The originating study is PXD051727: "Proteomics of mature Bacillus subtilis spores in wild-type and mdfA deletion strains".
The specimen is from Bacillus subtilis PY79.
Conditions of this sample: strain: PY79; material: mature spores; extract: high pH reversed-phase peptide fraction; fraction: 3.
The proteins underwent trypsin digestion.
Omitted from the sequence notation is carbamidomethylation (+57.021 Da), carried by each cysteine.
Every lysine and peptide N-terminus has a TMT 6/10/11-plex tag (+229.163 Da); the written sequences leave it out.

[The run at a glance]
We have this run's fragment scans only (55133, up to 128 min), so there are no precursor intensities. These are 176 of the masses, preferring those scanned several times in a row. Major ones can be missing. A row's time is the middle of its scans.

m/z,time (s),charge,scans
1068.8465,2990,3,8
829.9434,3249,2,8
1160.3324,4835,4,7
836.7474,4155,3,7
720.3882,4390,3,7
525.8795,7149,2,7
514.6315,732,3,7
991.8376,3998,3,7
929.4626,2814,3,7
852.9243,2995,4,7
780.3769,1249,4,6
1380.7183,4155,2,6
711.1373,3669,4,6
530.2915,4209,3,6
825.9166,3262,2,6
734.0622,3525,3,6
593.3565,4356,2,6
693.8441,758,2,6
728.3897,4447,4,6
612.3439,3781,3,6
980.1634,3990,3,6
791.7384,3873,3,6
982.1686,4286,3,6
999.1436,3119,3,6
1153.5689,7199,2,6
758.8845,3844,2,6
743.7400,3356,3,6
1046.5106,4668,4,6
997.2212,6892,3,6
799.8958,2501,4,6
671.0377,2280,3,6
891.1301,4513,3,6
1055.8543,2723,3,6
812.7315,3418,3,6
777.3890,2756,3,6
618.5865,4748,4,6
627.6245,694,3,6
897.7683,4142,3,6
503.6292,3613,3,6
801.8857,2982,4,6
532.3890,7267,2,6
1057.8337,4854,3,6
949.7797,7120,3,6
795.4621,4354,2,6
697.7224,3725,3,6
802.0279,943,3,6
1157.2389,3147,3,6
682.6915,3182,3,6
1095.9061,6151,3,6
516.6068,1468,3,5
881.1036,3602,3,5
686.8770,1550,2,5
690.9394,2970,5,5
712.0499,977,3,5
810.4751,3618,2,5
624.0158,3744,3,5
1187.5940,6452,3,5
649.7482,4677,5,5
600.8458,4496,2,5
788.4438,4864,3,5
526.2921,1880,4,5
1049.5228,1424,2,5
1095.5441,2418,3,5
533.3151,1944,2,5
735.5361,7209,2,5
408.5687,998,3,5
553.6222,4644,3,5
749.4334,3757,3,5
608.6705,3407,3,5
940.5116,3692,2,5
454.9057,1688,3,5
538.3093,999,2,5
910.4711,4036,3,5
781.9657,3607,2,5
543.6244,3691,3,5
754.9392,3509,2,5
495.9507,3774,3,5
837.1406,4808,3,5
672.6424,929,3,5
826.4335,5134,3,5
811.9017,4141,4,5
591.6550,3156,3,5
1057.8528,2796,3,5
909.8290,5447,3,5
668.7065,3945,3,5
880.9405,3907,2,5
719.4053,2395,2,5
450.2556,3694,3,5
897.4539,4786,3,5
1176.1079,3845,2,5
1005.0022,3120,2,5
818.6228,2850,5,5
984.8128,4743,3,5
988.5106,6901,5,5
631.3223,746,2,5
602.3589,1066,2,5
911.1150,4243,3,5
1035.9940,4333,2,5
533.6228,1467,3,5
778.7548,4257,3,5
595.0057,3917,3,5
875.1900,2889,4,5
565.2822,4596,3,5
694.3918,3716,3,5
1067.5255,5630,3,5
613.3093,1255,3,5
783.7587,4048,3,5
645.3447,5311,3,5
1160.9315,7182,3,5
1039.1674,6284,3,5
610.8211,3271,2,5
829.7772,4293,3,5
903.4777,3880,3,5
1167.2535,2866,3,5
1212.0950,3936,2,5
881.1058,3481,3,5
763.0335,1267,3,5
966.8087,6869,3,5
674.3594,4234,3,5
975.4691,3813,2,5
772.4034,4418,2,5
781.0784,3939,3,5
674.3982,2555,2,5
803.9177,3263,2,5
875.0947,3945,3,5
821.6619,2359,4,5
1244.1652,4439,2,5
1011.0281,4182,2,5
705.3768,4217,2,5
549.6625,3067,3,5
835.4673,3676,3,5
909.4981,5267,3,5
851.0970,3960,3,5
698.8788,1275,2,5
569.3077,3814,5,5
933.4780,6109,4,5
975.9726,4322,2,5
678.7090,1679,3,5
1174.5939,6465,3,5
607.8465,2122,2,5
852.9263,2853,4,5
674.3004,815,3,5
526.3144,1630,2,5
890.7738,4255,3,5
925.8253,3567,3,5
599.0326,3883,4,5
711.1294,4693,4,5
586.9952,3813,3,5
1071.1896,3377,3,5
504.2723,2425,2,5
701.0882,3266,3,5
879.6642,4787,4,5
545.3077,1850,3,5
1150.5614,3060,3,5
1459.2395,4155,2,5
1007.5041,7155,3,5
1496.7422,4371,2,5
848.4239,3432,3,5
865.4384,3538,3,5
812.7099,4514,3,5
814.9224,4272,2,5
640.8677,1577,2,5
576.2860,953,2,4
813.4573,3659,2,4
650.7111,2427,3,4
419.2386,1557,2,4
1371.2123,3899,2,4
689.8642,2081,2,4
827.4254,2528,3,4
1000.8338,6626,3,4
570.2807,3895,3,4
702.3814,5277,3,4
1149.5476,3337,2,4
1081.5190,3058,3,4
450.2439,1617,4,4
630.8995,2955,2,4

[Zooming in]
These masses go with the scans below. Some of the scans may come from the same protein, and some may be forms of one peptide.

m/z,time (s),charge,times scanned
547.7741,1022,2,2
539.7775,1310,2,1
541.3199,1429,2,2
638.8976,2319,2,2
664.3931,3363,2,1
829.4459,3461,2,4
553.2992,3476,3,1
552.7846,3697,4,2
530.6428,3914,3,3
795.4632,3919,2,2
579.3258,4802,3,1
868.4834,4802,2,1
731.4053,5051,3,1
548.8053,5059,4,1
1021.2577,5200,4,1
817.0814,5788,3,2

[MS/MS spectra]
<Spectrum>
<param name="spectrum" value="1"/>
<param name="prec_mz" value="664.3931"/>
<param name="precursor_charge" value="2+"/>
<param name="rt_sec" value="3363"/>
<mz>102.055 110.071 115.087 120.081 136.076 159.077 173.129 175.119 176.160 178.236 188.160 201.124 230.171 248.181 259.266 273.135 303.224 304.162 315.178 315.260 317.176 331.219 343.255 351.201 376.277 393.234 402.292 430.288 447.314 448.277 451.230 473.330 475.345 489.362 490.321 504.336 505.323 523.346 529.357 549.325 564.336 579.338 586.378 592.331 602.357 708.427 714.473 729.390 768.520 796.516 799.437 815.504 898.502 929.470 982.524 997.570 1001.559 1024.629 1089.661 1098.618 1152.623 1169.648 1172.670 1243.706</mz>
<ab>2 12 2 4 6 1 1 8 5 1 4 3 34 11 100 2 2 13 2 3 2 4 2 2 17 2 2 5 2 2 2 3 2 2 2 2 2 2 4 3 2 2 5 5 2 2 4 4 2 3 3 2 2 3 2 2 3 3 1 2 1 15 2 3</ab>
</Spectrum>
Best match: TVVGPLIN[Deamidated]ER
ID confidence: 99%
Protein: Putative aldehyde dehydrogenase AldY (aldY, P94358)
Matched peaks: 102.055 Imm-E | 175.119 y1 | 230.171 intact tag | 303.224 a1 | 304.162 y2 | 331.219 b1 | 402.292 a2 | 430.288 b2 | 529.357 b3 | 586.378 b4 | 768.520 a6 | 796.516 b6 | 799.437 y7 | 898.502 y8 | 997.570 y9 | 1024.629 b8

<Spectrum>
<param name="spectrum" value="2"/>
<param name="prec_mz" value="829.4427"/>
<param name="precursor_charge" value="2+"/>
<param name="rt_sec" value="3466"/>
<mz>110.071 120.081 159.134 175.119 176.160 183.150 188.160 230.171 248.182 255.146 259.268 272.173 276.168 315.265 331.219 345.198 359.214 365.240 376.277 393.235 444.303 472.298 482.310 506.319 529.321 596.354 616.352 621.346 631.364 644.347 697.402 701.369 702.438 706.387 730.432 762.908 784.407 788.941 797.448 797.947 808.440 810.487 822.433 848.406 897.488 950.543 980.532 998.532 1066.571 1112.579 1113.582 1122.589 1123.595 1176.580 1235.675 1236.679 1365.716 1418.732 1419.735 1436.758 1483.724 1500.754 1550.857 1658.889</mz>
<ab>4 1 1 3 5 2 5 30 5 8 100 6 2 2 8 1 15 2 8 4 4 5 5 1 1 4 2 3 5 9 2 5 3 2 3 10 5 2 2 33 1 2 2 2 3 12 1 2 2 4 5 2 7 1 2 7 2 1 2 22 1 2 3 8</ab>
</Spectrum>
Best match: EIGDGM[Oxidation]LTNPIPR
ID confidence: 99%
Protein: Putative aldehyde dehydrogenase AldY (aldY, P94358)
Matched peaks: 175.119 y1 | 230.171 intact tag | 255.146 y2-NH3 | 272.173 y2 | 331.219 a1 | 359.214 b1 | 444.303 a2 | 472.298 b2 | 482.310 y4 | 529.321 b3 | 596.354 y5 | 616.352 a4 | 644.347 b4 | 697.402 y6 | 701.369 b5 | 784.407 b6-CH4SO | 797.448 p-CH4SO++ | 810.487 y7 | 848.406 b6 | 897.488 b7-CH4SO | 950.543 y9-CH4SO | 1112.579 b9-CH4SO | 1113.582 b9-CH4SO M+1 | 1122.589 y11-CH4SO | 1176.580 b9 | 1235.675 y12-CH4SO

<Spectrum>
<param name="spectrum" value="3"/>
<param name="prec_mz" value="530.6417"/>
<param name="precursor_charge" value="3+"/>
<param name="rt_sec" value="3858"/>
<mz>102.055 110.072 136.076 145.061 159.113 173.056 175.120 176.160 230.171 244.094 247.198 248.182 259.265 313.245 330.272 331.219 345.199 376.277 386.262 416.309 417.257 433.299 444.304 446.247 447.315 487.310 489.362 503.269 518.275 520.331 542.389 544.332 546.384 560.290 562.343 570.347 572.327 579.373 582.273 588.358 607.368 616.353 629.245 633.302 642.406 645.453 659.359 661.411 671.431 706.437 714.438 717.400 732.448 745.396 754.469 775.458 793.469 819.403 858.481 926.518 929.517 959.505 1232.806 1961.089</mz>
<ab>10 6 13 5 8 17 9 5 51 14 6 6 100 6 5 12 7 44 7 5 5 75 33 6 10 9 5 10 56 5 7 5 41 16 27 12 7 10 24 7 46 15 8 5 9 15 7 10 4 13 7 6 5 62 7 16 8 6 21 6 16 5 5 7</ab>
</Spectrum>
Best match: TDGIELAVEGK
ID confidence: 99%
Protein: Putative aldehyde dehydrogenase AldY (aldY, P94358)
Matched peaks: 102.055 Imm-E | 230.171 intact tag | 331.219 b1 | 376.277 y1 | 433.299 y2 | 446.247 b2 | 503.269 b3 | 544.332 y8++ | 562.343 y3 | 588.358 a4 | 616.353 b4 | 661.411 y4 | 714.438 y5-H2O | 717.400 a5 | 732.448 y5 | 745.396 b5 | 858.481 b6 | 929.517 b7
Apparently also in the isolation window: TLYVSVDPYM[Oxidation]R (3+, m/z 530.28): 175.120 y1 | 444.304 b2 | 582.273 y4 | 607.368 b3 | 706.437 b4 | 793.469 b5

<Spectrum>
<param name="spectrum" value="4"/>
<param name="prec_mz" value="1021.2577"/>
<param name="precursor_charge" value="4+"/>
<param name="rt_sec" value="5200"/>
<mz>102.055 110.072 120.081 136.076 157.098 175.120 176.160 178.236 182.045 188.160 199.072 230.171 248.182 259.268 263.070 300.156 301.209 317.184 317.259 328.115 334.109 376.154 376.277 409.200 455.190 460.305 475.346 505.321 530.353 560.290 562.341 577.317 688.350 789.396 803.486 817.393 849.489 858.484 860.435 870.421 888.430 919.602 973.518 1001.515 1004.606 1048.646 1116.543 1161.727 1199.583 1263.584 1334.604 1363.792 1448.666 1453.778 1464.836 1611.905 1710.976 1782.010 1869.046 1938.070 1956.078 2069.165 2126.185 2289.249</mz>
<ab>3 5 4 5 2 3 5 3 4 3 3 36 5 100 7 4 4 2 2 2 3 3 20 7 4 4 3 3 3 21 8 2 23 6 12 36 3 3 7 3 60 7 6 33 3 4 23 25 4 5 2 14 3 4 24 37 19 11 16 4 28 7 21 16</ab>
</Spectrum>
Best match: AGSDQEAIDM[Oxidation]ANDTEYGLSSAVFTSDLEKGEK
ID confidence: 99%
Protein: Putative aldehyde dehydrogenase AldY (aldY, P94358)
Matched peaks: 102.055 Imm-E | 120.081 Imm-F | 136.076 Imm-Y | 230.171 intact tag | 263.070 int(DM[Oxidation]) | 300.156 int(AID) | 301.209 b1 | 334.109 int(DM[Oxidation]A) | 376.154 int(IDM[Oxidation]) | 376.277 y1 | 460.305 y4++ | 505.321 y2 | 560.290 b4 | 562.341 y3 | 688.350 b5 | 789.396 a6 | 817.393 b6 | 860.435 a7 | 870.421 b7-H2O | 888.430 b7 | 919.602 y4 | 973.518 a8 | 1001.515 b8 | 1048.646 y5 | 1116.543 b9 | 1161.727 y6 | 1199.583 b10-CH4SO | 1263.584 b10 | 1334.604 b11 | 1363.792 y8 | 1448.666 b12 | 1464.836 y9 | 1611.905 y10 | 1710.976 y11 | 1782.010 y12 | 1869.046 y13 | 1938.070 y14-H2O | 1956.078 y14 | 2069.165 y15 | 2126.185 y16 | 2289.249 y17

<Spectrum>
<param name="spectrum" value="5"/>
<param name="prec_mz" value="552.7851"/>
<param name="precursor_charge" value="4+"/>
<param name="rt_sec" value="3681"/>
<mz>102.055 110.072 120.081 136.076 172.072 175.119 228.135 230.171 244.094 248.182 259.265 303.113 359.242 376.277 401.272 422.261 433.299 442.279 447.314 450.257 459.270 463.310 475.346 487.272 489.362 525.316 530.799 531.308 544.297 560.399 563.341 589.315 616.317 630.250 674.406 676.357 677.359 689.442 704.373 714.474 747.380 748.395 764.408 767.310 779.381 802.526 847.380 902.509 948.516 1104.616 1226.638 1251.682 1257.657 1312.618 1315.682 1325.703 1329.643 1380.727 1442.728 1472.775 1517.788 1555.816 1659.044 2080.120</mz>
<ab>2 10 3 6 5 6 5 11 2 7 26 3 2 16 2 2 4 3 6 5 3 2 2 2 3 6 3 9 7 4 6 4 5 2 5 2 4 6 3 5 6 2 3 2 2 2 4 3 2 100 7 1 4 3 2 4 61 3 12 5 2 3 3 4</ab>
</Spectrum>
Best match: GYLHENRDDIIM[Oxidation]M[Oxidation]IAR
ID confidence: 90%
Protein: Putative aldehyde dehydrogenase AldY (aldY, P94358)
Matched peaks: 102.055 Imm-E | 110.072 Imm-H | 136.076 Imm-Y | 175.119 y1 | 230.171 intact tag | 359.242 y3 | 422.261 a2 | 442.279 y4-CH4SO | 450.257 b2 | 563.341 b3 | 589.315 y5-CH4SO | 1312.618 b9-NH3 | 1315.682 y11-CH4SO | 1329.643 b9 | 1442.728 b10 | 1555.816 b11

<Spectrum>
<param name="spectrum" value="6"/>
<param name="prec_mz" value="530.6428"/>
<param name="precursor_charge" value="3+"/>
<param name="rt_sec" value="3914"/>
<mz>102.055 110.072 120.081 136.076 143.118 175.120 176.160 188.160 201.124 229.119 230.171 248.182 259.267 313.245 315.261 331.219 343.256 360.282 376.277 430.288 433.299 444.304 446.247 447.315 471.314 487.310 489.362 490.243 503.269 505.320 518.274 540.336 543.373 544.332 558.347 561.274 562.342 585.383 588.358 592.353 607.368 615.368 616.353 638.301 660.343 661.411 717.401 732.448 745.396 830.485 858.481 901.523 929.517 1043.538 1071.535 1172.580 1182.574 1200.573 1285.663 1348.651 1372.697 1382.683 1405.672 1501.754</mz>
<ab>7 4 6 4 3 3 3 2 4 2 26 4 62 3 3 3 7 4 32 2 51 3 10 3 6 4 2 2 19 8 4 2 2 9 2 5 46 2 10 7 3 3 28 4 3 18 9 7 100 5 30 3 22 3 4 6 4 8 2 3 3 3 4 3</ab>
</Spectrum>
The same precursor as scan 3. Shared peaks include that scan's b6, b7, y1, y2, y3, y4, y5 and y8++.
Best match: TDGIELAVEGK
ID confidence: 99%
Protein: Putative aldehyde dehydrogenase AldY (aldY, P94358)
Matched peaks: 102.055 Imm-E | 201.124 int(VE-CO) | 229.119 int(VE) | 230.171 intact tag | 331.219 b1 | 376.277 y1 | 433.299 y2 | 446.247 b2 | 503.269 b3 | 544.332 y8++ | 562.342 y3 | 588.358 a4 | 616.353 b4 | 661.411 y4 | 717.401 a5 | 732.448 y5 | 745.396 b5 | 830.485 a6 | 858.481 b6 | 901.523 a7 | 929.517 b7

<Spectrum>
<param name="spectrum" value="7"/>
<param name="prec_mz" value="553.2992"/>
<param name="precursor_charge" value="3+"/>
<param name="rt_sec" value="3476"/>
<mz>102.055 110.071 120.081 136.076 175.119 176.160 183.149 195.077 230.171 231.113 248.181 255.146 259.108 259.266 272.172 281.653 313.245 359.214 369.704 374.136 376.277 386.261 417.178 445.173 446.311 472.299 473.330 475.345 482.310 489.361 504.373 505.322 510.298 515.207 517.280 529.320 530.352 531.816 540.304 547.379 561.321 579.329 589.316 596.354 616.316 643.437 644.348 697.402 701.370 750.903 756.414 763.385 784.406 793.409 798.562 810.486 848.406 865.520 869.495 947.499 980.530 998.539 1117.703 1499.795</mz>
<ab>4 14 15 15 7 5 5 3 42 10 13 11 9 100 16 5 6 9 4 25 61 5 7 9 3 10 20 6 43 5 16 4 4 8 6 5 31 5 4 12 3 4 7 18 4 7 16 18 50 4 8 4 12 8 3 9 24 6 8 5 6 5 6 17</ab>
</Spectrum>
Same neutral mass as scan 2, in a different charge state and at about the same time. Recurring here: that scan's b5, b6, y1, y2, y4, y5, y6 and y7.
Best match: EIGDGM[Oxidation]LTNPIPR
ID confidence: 99%
Protein: Putative aldehyde dehydrogenase AldY (aldY, P94358)
Matched peaks: 102.055 Imm-E | 175.119 y1 | 230.171 intact tag | 255.146 y2-NH3 | 272.172 y2 | 359.214 b1 | 472.299 b2 | 482.310 y4 | 529.320 b3 | 579.329 y5-NH3 | 596.354 y5 | 644.348 b4 | 697.402 y6 | 701.370 b5 | 784.406 b6-CH4SO | 810.486 y7 | 848.406 b6 | 998.539 b8-CH4SO

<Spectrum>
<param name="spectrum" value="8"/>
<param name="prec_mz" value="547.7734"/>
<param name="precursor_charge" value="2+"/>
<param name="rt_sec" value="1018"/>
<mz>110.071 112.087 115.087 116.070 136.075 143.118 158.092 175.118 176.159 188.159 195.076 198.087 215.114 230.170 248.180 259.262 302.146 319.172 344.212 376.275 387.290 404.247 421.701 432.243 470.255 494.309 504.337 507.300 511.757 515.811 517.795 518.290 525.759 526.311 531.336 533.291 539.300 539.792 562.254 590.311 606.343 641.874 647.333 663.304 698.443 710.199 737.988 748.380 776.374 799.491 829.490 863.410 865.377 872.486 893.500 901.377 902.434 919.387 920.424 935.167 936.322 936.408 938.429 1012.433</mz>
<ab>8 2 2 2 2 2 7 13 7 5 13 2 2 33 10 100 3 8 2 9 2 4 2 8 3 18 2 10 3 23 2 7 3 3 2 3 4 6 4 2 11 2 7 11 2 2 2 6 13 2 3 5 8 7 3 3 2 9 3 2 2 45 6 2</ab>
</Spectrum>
Best match: W[Oxidation]TGGESGR
ID confidence: 90%
Protein: Putative aldehyde dehydrogenase AldY (aldY, P94358)
Matched peaks: 112.087 Imm-R-NH3 | 158.092 y1-NH3 | 175.118 y1 | 215.114 y2-NH3 | 230.170 intact tag | 302.146 y3-NH3 | 319.172 y3 | 404.247 a1 | 432.243 b1 | 533.291 b2 | 562.254 y6 | 590.311 b3 | 647.333 b4 | 663.304 y7 | 748.380 a5 | 776.374 b5 | 863.410 b6 | 920.424 b7

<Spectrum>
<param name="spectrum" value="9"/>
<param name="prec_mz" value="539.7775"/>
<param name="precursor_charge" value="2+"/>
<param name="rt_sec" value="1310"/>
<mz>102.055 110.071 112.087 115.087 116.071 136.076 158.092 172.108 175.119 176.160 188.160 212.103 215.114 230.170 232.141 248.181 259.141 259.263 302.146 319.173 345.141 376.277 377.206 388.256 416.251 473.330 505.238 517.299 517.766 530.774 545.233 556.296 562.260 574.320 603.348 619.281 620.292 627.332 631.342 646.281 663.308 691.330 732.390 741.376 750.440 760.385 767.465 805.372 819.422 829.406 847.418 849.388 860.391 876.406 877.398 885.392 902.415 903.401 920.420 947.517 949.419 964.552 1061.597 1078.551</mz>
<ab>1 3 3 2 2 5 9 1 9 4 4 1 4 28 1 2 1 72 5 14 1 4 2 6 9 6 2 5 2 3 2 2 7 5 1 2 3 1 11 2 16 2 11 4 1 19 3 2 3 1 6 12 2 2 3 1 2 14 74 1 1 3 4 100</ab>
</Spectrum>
Against scan 8, this peptide measures about 15.99 Da lighter. Shared peaks include that scan's y1, y3, y6 and y7. Moved by the same mass: scan 8's b1 to 416.251, b2 to 517.299, b3 to 574.320, b4 to 631.342, b5 to 760.385.
Best match: WTGGESGR
ID confidence: 99%
Protein: Putative aldehyde dehydrogenase AldY (aldY, P94358)
Matched peaks: 102.055 Imm-E | 112.087 Imm-R-NH3 | 158.092 y1-NH3 | 175.119 y1 | 215.114 y2-NH3 | 230.170 intact tag | 232.141 y2 | 302.146 y3-NH3 | 319.173 y3 | 345.141 int(TGGE) | 388.256 a1 | 416.251 b1 | 505.238 y5 | 517.299 b2 | 530.774 p-H2O++ | 545.233 y6-NH3 | 562.260 y6 | 574.320 b3 | 603.348 a4 | 631.342 b4 | 646.281 y7-NH3 | 663.308 y7 | 732.390 a5 | 760.385 b5 | 819.422 a6 | 829.406 b6-H2O | 847.418 b6 | 1078.551 p

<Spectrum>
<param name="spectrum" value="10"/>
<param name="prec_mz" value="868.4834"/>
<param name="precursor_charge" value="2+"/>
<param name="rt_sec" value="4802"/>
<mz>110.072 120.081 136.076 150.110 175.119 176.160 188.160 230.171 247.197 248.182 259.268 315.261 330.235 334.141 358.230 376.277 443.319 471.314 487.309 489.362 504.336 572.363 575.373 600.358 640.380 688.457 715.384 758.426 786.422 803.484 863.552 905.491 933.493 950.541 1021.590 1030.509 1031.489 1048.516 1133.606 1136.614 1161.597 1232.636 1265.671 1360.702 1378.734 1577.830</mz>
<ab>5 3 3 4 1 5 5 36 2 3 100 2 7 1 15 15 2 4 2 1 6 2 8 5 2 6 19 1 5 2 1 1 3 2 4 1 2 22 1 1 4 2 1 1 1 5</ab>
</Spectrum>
Best match: QLEDAFDIAQK
ID confidence: 99%
Protein: Putative aldehyde dehydrogenase AldY (aldY, P94358)
Matched peaks: 120.081 Imm-F | 230.171 intact tag | 330.235 a1 | 334.141 int(DAF) | 358.230 b1 | 376.277 y1 | 443.319 a2 | 471.314 b2 | 487.309 y2-NH3 | 504.336 y2 | 572.363 a3 | 575.373 y3 | 600.358 b3 | 688.457 y4 | 715.384 b4 | 758.426 a5 | 786.422 b5 | 803.484 y5 | 905.491 a6 | 933.493 b6 | 1021.590 y7 | 1030.509 b7-H2O | 1031.489 b7-NH3 | 1048.516 b7 | 1133.606 a8 | 1136.614 y8 | 1161.597 b8 | 1232.636 b9 | 1265.671 y9 | 1360.702 b10 | 1378.734 y10

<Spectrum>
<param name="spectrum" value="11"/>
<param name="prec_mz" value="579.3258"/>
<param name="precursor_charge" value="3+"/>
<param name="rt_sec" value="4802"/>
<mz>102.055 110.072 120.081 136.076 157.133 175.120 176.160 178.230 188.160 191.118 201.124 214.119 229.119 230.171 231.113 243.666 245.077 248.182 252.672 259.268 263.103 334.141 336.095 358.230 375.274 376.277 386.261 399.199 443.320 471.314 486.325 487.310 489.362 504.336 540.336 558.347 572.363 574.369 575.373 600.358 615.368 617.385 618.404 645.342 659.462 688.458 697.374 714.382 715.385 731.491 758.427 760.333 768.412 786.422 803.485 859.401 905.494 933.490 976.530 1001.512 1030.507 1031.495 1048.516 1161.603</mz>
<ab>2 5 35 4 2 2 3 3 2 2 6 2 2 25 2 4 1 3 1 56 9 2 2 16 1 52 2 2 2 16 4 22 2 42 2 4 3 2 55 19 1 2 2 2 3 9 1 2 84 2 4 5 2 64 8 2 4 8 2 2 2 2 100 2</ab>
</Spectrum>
Same neutral mass as scan 10, in a different charge state and at about the same time. Shared peaks include scan 10's b6, b7, b8, y1, y2, y3, y4 and y5.
Best match: QLEDAFDIAQK
ID confidence: 99%
Protein: Putative aldehyde dehydrogenase AldY (aldY, P94358)
Matched peaks: 102.055 Imm-E | 120.081 Imm-F | 201.124 int(DI-CO) | 229.119 int(DI) | 230.171 intact tag | 245.077 int(ED) | 252.672 y2++ | 263.103 int(FD) | 334.141 int(DAF) | 358.230 b1 | 376.277 y1 | 443.320 a2 | 471.314 b2 | 486.325 y2-H2O | 487.310 y2-NH3 | 504.336 y2 | 558.347 y3-NH3 | 572.363 a3 | 575.373 y3 | 600.358 b3 | 688.458 y4 | 697.374 b4-H2O | 715.385 b4 | 758.427 a5 | 768.412 b5-H2O | 786.422 b5 | 803.485 y5 | 905.494 a6 | 933.490 b6 | 1030.507 b7-H2O | 1031.495 b7-NH3 | 1048.516 b7 | 1161.603 b8

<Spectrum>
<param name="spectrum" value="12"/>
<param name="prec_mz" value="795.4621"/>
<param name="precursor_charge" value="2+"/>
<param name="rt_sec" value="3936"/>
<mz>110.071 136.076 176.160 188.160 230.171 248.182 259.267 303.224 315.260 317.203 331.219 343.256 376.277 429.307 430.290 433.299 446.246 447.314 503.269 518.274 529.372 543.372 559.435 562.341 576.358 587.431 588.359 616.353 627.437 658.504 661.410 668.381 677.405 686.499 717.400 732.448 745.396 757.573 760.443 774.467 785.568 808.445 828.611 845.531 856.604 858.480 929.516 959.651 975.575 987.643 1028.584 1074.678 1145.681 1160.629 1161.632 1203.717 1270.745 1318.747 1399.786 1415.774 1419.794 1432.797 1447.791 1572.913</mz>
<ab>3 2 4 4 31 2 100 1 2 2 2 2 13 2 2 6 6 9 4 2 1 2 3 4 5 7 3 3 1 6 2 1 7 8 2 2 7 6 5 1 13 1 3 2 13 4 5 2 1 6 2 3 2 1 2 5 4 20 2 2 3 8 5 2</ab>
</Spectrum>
Same neutral mass as scan 6, in a different charge state and at about the same time. Shared peaks include that scan's b5, b6, b7, y1, y2, y3, y4 and y5.
Best match: TDGIELAVEGK
ID confidence: 99%
Protein: Putative aldehyde dehydrogenase AldY (aldY, P94358)
Matched peaks: 230.171 intact tag | 303.224 a1 | 331.219 b1 | 376.277 y1 | 433.299 y2 | 446.246 b2 | 503.269 b3 | 562.341 y3 | 588.359 a4 | 616.353 b4 | 661.410 y4 | 717.400 a5 | 732.448 y5 | 745.396 b5 | 845.531 y6 | 858.480 b6 | 929.516 b7 | 1028.584 b8

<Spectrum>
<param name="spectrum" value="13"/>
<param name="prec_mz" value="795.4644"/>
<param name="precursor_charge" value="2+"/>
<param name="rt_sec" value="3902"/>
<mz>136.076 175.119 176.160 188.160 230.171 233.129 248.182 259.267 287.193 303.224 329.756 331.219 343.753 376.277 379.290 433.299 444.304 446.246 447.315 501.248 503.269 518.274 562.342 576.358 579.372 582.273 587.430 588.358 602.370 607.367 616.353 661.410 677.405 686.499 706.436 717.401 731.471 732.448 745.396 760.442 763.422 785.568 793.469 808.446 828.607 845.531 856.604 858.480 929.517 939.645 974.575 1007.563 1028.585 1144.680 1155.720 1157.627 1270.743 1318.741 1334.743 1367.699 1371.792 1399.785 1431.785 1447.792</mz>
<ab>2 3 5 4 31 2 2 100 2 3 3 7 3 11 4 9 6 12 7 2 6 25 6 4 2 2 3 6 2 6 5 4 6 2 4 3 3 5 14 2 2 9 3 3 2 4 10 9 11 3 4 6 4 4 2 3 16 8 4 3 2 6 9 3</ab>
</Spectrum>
The same precursor as scan 12. The peaks in common include that scan's b7, b8, y1, y2, y3, y4, y5 and y6.
Best match: TDGIELAVEGK
ID confidence: 99%
Protein: Putative aldehyde dehydrogenase AldY (aldY, P94358)
Matched peaks: 230.171 intact tag | 303.224 a1 | 331.219 b1 | 376.277 y1 | 433.299 y2 | 446.246 b2 | 503.269 b3 | 562.342 y3 | 588.358 a4 | 616.353 b4 | 661.410 y4 | 717.401 a5 | 732.448 y5 | 745.396 b5 | 845.531 y6 | 858.480 b6 | 929.517 b7 | 974.575 y7 | 1028.585 b8 | 1144.680 y9 | 1157.627 b9
Apparently also in the isolation window: TLYVSVDPYM[Oxidation]R (2+, m/z 794.92): 175.119 y1 | 444.304 b2 | 582.273 y4 | 607.367 b3 | 706.436 b4 | 793.469 b5 | 1007.563 b7

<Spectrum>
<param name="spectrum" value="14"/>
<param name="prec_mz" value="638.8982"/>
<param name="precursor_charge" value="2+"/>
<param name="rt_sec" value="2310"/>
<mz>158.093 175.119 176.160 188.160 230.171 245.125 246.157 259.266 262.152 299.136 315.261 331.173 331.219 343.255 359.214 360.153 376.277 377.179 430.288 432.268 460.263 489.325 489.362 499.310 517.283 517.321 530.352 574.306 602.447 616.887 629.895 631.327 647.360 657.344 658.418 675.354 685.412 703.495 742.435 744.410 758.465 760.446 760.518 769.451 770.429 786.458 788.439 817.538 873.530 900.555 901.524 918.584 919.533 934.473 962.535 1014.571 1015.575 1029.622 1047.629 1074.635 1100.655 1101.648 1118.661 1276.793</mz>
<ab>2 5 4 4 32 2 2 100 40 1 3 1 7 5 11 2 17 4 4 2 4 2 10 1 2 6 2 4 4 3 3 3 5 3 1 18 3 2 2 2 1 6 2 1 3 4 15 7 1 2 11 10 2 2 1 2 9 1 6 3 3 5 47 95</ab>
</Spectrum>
Best match: ETGGTIIK
ID confidence: 99%
Protein: Putative aldehyde dehydrogenase AldY (aldY, P94358)
Matched peaks: 230.171 intact tag | 331.219 a1 | 359.214 b1 | 376.277 y1 | 432.268 a2 | 460.263 b2 | 489.362 y2 | 517.283 b3 | 574.306 b4 | 602.447 y3 | 629.895 p-H2O++ | 647.360 a5 | 657.344 b5-H2O | 675.354 b5 | 703.495 y4 | 760.446 a6 | 760.518 y5 | 770.429 b6-H2O | 788.439 b6 | 817.538 y6 | 873.530 a7 | 901.524 b7 | 918.584 y7 | 1276.793 p

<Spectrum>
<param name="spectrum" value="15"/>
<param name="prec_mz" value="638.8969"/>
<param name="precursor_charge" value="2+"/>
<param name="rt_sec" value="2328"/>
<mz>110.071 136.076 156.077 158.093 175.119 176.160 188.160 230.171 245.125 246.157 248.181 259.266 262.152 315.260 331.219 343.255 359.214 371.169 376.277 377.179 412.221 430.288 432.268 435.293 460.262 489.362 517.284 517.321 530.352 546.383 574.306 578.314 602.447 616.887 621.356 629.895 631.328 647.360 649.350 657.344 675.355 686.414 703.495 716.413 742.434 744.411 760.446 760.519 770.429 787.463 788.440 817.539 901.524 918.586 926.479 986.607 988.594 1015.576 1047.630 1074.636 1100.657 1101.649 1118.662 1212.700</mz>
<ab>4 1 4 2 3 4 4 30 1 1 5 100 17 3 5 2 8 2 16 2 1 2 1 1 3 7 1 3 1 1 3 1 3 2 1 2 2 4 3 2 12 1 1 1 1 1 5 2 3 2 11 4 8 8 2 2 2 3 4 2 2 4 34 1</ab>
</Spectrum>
Same precursor as scan 14 and at about the same time. Recurring here: that scan's b7, y1, y2, y3, y4, y5, y6 and y7.
Best match: ETGGTIIK
ID confidence: 99%
Protein: Putative aldehyde dehydrogenase AldY (aldY, P94358)
Matched peaks: 230.171 intact tag | 331.219 a1 | 359.214 b1 | 376.277 y1 | 432.268 a2 | 460.262 b2 | 489.362 y2 | 517.284 b3 | 574.306 b4 | 602.447 y3 | 629.895 p-H2O++ | 647.360 a5 | 657.344 b5-H2O | 675.355 b5 | 703.495 y4 | 760.446 a6 | 760.519 y5 | 770.429 b6-H2O | 788.440 b6 | 817.539 y6 | 901.524 b7 | 918.586 y7

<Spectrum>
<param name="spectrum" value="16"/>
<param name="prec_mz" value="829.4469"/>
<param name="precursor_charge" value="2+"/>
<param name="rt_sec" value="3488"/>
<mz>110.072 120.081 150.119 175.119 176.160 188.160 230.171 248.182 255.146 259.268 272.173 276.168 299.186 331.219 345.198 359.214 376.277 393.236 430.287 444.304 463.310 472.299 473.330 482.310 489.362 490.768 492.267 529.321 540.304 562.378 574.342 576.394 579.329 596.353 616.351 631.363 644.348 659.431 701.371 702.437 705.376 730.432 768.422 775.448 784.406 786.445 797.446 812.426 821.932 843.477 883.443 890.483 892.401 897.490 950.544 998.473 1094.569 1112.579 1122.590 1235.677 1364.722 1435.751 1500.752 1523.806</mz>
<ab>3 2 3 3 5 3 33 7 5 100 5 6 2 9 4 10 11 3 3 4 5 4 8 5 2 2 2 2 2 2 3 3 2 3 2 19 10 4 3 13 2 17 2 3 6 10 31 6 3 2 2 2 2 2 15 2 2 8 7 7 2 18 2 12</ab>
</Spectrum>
Same neutral mass as scan 7, at another charge and at about the same time. The peaks in common include scan 7's b2, b3, b4, b5, y1, y2, y4 and y5.
Best match: EIGDGM[Oxidation]LTNPIPR
ID confidence: 90%
Protein: Putative aldehyde dehydrogenase AldY (aldY, P94358)
Matched peaks: 175.119 y1 | 230.171 intact tag | 255.146 y2-NH3 | 272.173 y2 | 331.219 a1 | 359.214 b1 | 444.304 a2 | 472.299 b2 | 482.310 y4 | 529.321 b3 | 579.329 y5-NH3 | 596.353 y5 | 616.351 a4 | 644.348 b4 | 701.371 b5 | 784.406 b6-CH4SO | 797.446 p-CH4SO++ | 897.490 b7-CH4SO | 950.544 y9-CH4SO | 1112.579 b9-CH4SO | 1122.590 y11-CH4SO | 1235.677 y12-CH4SO

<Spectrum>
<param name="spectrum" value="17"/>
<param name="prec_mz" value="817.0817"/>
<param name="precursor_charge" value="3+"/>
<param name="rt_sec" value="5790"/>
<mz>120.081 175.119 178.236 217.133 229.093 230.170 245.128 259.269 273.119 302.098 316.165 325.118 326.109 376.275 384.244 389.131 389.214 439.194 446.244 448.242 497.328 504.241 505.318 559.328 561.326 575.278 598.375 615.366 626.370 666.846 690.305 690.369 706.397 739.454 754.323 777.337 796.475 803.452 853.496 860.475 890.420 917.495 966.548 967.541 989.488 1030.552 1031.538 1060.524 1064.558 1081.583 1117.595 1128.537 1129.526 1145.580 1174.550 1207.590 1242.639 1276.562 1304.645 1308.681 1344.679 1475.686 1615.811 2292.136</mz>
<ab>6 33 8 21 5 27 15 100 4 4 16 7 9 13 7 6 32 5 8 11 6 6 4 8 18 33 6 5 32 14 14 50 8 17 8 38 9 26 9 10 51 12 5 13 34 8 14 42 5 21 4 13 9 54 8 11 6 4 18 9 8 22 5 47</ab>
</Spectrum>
Best match: M[Oxidation]ALELGGNNPFAVLSDADVDR
ID confidence: 99%
Protein: Putative aldehyde dehydrogenase AldY (aldY, P94358)
Matched peaks: 120.081 Imm-F | 175.119 y1 | 217.133 int(PF-CO) | 229.093 int(NN) | 230.170 intact tag | 245.128 int(PF) | 273.119 y2-NH3 | 302.098 int(DAD) | 316.165 int(PFA) | 384.244 b2-CH4SO | 389.131 int(SDAD) | 389.214 y3 | 448.242 b2 | 497.328 b3-CH4SO | 504.241 y4 | 561.326 b3 | 575.278 y5 | 626.370 b4-CH4SO | 690.305 y6 | 690.369 b4 | 739.454 b5-CH4SO | 777.337 y7 | 796.475 b6-CH4SO | 803.452 b5 | 853.496 b7-CH4SO | 860.475 b6 | 890.420 y8 | 917.495 b7 | 967.541 b8-CH4SO | 989.488 y9 | 1031.538 b8 | 1060.524 y10 | 1081.583 b9-CH4SO | 1145.580 b9 | 1207.590 y11 | 1242.639 b10 | 1304.645 y12

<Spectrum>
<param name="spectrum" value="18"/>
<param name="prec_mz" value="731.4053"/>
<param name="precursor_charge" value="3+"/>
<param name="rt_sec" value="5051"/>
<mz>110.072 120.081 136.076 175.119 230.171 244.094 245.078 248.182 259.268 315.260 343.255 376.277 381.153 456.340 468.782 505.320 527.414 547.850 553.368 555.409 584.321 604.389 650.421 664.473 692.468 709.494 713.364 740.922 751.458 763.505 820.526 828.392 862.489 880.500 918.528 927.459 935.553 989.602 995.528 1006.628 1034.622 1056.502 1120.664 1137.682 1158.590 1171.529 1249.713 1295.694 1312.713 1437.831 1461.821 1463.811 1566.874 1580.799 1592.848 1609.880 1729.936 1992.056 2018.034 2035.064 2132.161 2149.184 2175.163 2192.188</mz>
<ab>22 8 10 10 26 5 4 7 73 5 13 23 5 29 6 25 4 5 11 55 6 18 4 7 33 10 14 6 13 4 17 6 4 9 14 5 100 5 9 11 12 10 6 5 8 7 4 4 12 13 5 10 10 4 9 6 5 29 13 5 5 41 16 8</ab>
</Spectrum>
Best match: IIVHQDVYDEFVEK
ID confidence: 99%
Protein: Putative aldehyde dehydrogenase AldY (aldY, P94358)
Matched peaks: 110.072 Imm-H | 120.081 Imm-F | 136.076 Imm-Y | 230.171 intact tag | 244.094 int(QD) | 245.078 int(DE) | 315.260 a1 | 343.255 b1 | 376.277 y1 | 381.153 int(HQD) | 456.340 b2 | 505.320 y2 | 527.414 a3 | 555.409 b3 | 604.389 y3 | 664.473 a4 | 692.468 b4 | 751.458 y4 | 820.526 b5 | 862.489 y5-H2O | 880.500 y5 | 918.528 b6-NH3 | 935.553 b6 | 995.528 y6 | 1006.628 a7 | 1034.622 b7 | 1158.590 y7 | 1295.694 b9-NH3 | 1312.713 b9

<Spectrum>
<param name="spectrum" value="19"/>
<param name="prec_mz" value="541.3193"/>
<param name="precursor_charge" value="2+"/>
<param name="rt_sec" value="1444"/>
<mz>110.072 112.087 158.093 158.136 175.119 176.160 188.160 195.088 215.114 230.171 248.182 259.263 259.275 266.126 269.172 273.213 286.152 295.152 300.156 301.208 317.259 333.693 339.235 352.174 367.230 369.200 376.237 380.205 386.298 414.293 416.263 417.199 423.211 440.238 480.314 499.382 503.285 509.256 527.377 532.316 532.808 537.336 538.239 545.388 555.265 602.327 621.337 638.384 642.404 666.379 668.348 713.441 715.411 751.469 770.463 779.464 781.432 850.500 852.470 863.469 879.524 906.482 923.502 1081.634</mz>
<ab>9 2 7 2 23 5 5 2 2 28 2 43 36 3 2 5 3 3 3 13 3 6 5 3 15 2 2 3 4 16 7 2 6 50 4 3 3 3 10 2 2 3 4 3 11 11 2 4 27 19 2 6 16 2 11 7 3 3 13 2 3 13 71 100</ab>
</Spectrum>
Best match: HIGEIAGR
ID confidence: 99%
Protein: Putative aldehyde dehydrogenase AldY (aldY, P94358)
Matched peaks: 110.072 Imm-H | 112.087 Imm-R-NH3 | 158.093 y1-NH3 | 175.119 y1 | 215.114 y2-NH3 | 230.171 intact tag | 286.152 y3-NH3 | 300.156 int(IGE) | 333.693 b4++ | 339.235 a1 | 367.230 b1 | 416.263 y4 | 480.314 b2 | 532.316 p-H2O++ | 532.808 p-NH3++ | 537.336 b3 | 602.327 y6 | 638.384 a4 | 666.379 b4 | 715.411 y7 | 751.469 a5 | 779.464 b5 | 850.500 b6 | 1081.634 p

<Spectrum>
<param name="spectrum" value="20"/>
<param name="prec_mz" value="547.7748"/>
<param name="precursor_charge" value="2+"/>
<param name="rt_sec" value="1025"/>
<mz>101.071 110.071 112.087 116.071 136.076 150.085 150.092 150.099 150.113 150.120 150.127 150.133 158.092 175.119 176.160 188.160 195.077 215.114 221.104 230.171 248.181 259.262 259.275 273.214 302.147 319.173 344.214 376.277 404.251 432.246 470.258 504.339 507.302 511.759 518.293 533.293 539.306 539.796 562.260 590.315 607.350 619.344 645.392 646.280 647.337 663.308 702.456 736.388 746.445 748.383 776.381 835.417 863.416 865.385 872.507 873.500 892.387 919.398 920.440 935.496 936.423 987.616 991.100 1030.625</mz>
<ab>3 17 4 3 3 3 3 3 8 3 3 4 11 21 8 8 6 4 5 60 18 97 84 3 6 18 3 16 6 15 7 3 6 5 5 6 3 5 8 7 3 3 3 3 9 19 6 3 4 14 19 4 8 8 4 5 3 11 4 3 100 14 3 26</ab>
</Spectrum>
Same precursor as scan 8 and at about the same time. Recurring here: that scan's b4, b5, b6, b7, y1, y3, y6 and y7.
Best match: W[Oxidation]TGGESGR
ID confidence: 90%
Protein: Putative aldehyde dehydrogenase AldY (aldY, P94358)
Matched peaks: 112.087 Imm-R-NH3 | 158.092 y1-NH3 | 175.119 y1 | 215.114 y2-NH3 | 230.171 intact tag | 302.147 y3-NH3 | 319.173 y3 | 404.251 a1 | 432.246 b1 | 533.293 b2 | 562.260 y6 | 590.315 b3 | 619.344 a4 | 646.280 y7-NH3 | 647.337 b4 | 663.308 y7 | 748.383 a5 | 776.381 b5 | 835.417 a6 | 863.416 b6 | 920.440 b7

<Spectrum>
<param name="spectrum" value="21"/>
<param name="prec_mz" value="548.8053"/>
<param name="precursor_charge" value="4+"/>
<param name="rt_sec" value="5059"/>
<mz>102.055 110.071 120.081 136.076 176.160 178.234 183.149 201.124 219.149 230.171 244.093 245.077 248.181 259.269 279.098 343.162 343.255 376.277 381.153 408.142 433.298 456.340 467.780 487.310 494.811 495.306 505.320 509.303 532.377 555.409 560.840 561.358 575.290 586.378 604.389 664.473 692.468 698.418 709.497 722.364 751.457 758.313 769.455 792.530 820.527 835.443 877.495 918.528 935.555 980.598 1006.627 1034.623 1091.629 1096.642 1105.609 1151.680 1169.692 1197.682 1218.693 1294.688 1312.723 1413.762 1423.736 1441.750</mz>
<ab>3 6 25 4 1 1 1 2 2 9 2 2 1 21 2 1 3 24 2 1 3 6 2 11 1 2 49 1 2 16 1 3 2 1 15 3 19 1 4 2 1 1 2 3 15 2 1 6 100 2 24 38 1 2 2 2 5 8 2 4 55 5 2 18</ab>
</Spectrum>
Same neutral mass as scan 18, in a different charge state and at about the same time. The peaks in common include that scan's b5, b6, b7, b9, y1, y2, y3 and y4.
Best match: IIVHQDVYDEFVEK
ID confidence: 99%
Protein: Putative aldehyde dehydrogenase AldY (aldY, P94358)
Matched peaks: 102.055 Imm-E | 110.071 Imm-H | 120.081 Imm-F | 136.076 Imm-Y | 230.171 intact tag | 244.093 int(QD) | 245.077 int(DE) | 279.098 int(YD) | 343.162 int(QDV) | 343.255 b1 | 376.277 y1 | 381.153 int(HQD) | 408.142 int(YDE) | 456.340 b2 | 487.310 y2-H2O | 505.320 y2 | 509.303 b7-NH3++ | 555.409 b3 | 586.378 y3-H2O | 604.389 y3 | 664.473 a4 | 692.468 b4 | 751.457 y4 | 792.530 a5 | 820.527 b5 | 835.443 b12-H2O++ | 918.528 b6-NH3 | 935.555 b6 | 1006.627 a7 | 1034.623 b7 | 1169.692 a8 | 1197.682 b8 | 1312.723 b9 | 1413.762 a10 | 1423.736 b10-H2O | 1441.750 b10
Apparently also in the isolation window: TDEFLHIIDTEDKR (4+, m/z 548.30): 532.377 y2 | 575.290 b3 | 877.495 y5 | 1105.609 y7 | 1218.693 y8

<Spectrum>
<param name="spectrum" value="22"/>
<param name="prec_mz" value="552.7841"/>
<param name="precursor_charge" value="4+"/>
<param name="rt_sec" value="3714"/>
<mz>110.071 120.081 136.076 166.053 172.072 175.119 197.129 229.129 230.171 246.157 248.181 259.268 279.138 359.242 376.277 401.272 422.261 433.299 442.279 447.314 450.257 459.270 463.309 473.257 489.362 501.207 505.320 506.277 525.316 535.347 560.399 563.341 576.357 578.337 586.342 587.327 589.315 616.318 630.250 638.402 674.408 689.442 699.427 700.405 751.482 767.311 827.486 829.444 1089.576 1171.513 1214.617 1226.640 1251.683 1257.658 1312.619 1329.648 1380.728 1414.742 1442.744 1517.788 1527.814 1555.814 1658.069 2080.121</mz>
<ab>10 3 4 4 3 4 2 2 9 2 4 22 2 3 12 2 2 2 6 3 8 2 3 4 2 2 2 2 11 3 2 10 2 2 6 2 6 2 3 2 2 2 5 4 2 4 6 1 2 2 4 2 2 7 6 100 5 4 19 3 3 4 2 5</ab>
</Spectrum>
The same precursor as scan 5. Recurring here: scan 5's b2, b3, b9, b11, y1 and y3.
Best match: GYLHENRDDIIM[Oxidation]M[Oxidation]IAR
ID confidence: 99%
Protein: Putative aldehyde dehydrogenase AldY (aldY, P94358)
Matched peaks: 110.071 Imm-H | 136.076 Imm-Y | 175.119 y1 | 229.129 y2-NH3 | 230.171 intact tag | 246.157 y2 | 359.242 y3 | 422.261 a2 | 442.279 y4-CH4SO | 450.257 b2 | 501.207 int(NRDD) | 506.277 y4 | 535.347 a3 | 563.341 b3 | 589.315 y5-CH4SO | 700.405 b4 | 829.444 b5 | 1214.617 b8 | 1312.619 b9-NH3 | 1329.648 b9 | 1527.814 a11 | 1555.814 b11

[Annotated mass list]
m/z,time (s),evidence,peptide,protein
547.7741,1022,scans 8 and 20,W[Oxidation]TGGESGR,aldY
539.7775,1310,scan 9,WTGGESGR,aldY
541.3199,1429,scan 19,HIGEIAGR,aldY
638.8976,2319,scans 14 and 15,ETGGTIIK,aldY
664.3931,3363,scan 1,TVVGPLIN[Deamidated]ER,aldY
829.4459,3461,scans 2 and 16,EIGDGM[Oxidation]LTNPIPR,aldY
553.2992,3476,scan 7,EIGDGM[Oxidation]LTNPIPR,aldY
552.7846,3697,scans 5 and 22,GYLHENRDDIIM[Oxidation]M[Oxidation]IAR,aldY
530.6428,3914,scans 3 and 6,TDGIELAVEGK,aldY
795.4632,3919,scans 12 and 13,TDGIELAVEGK,aldY
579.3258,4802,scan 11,QLEDAFDIAQK,aldY
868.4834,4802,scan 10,QLEDAFDIAQK,aldY
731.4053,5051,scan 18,IIVHQDVYDEFVEK,aldY
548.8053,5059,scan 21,IIVHQDVYDEFVEK,aldY
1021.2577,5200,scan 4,AGSDQEAIDM[Oxidation]ANDTEYGLSSAVFTSDLEKGEK,aldY
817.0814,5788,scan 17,M[Oxidation]ALELGGNNPFAVLSDADVDR,aldY

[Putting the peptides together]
- Scans 1, 2, 3, 4, 5, 6, 7, 8, 9, 10, 11, 12, 13, 14, 15, 16, 17, 18, 19, 20, 21 and 22: 11 peptides of Putative aldehyde dehydrogenase AldY (aldY, P94358). These scans cover residues 15-22, 45-55, 77-100, 213-225, 238-245, 250-270, 293-306, 324-333, 347-357 and 392-423 of its 485 residues.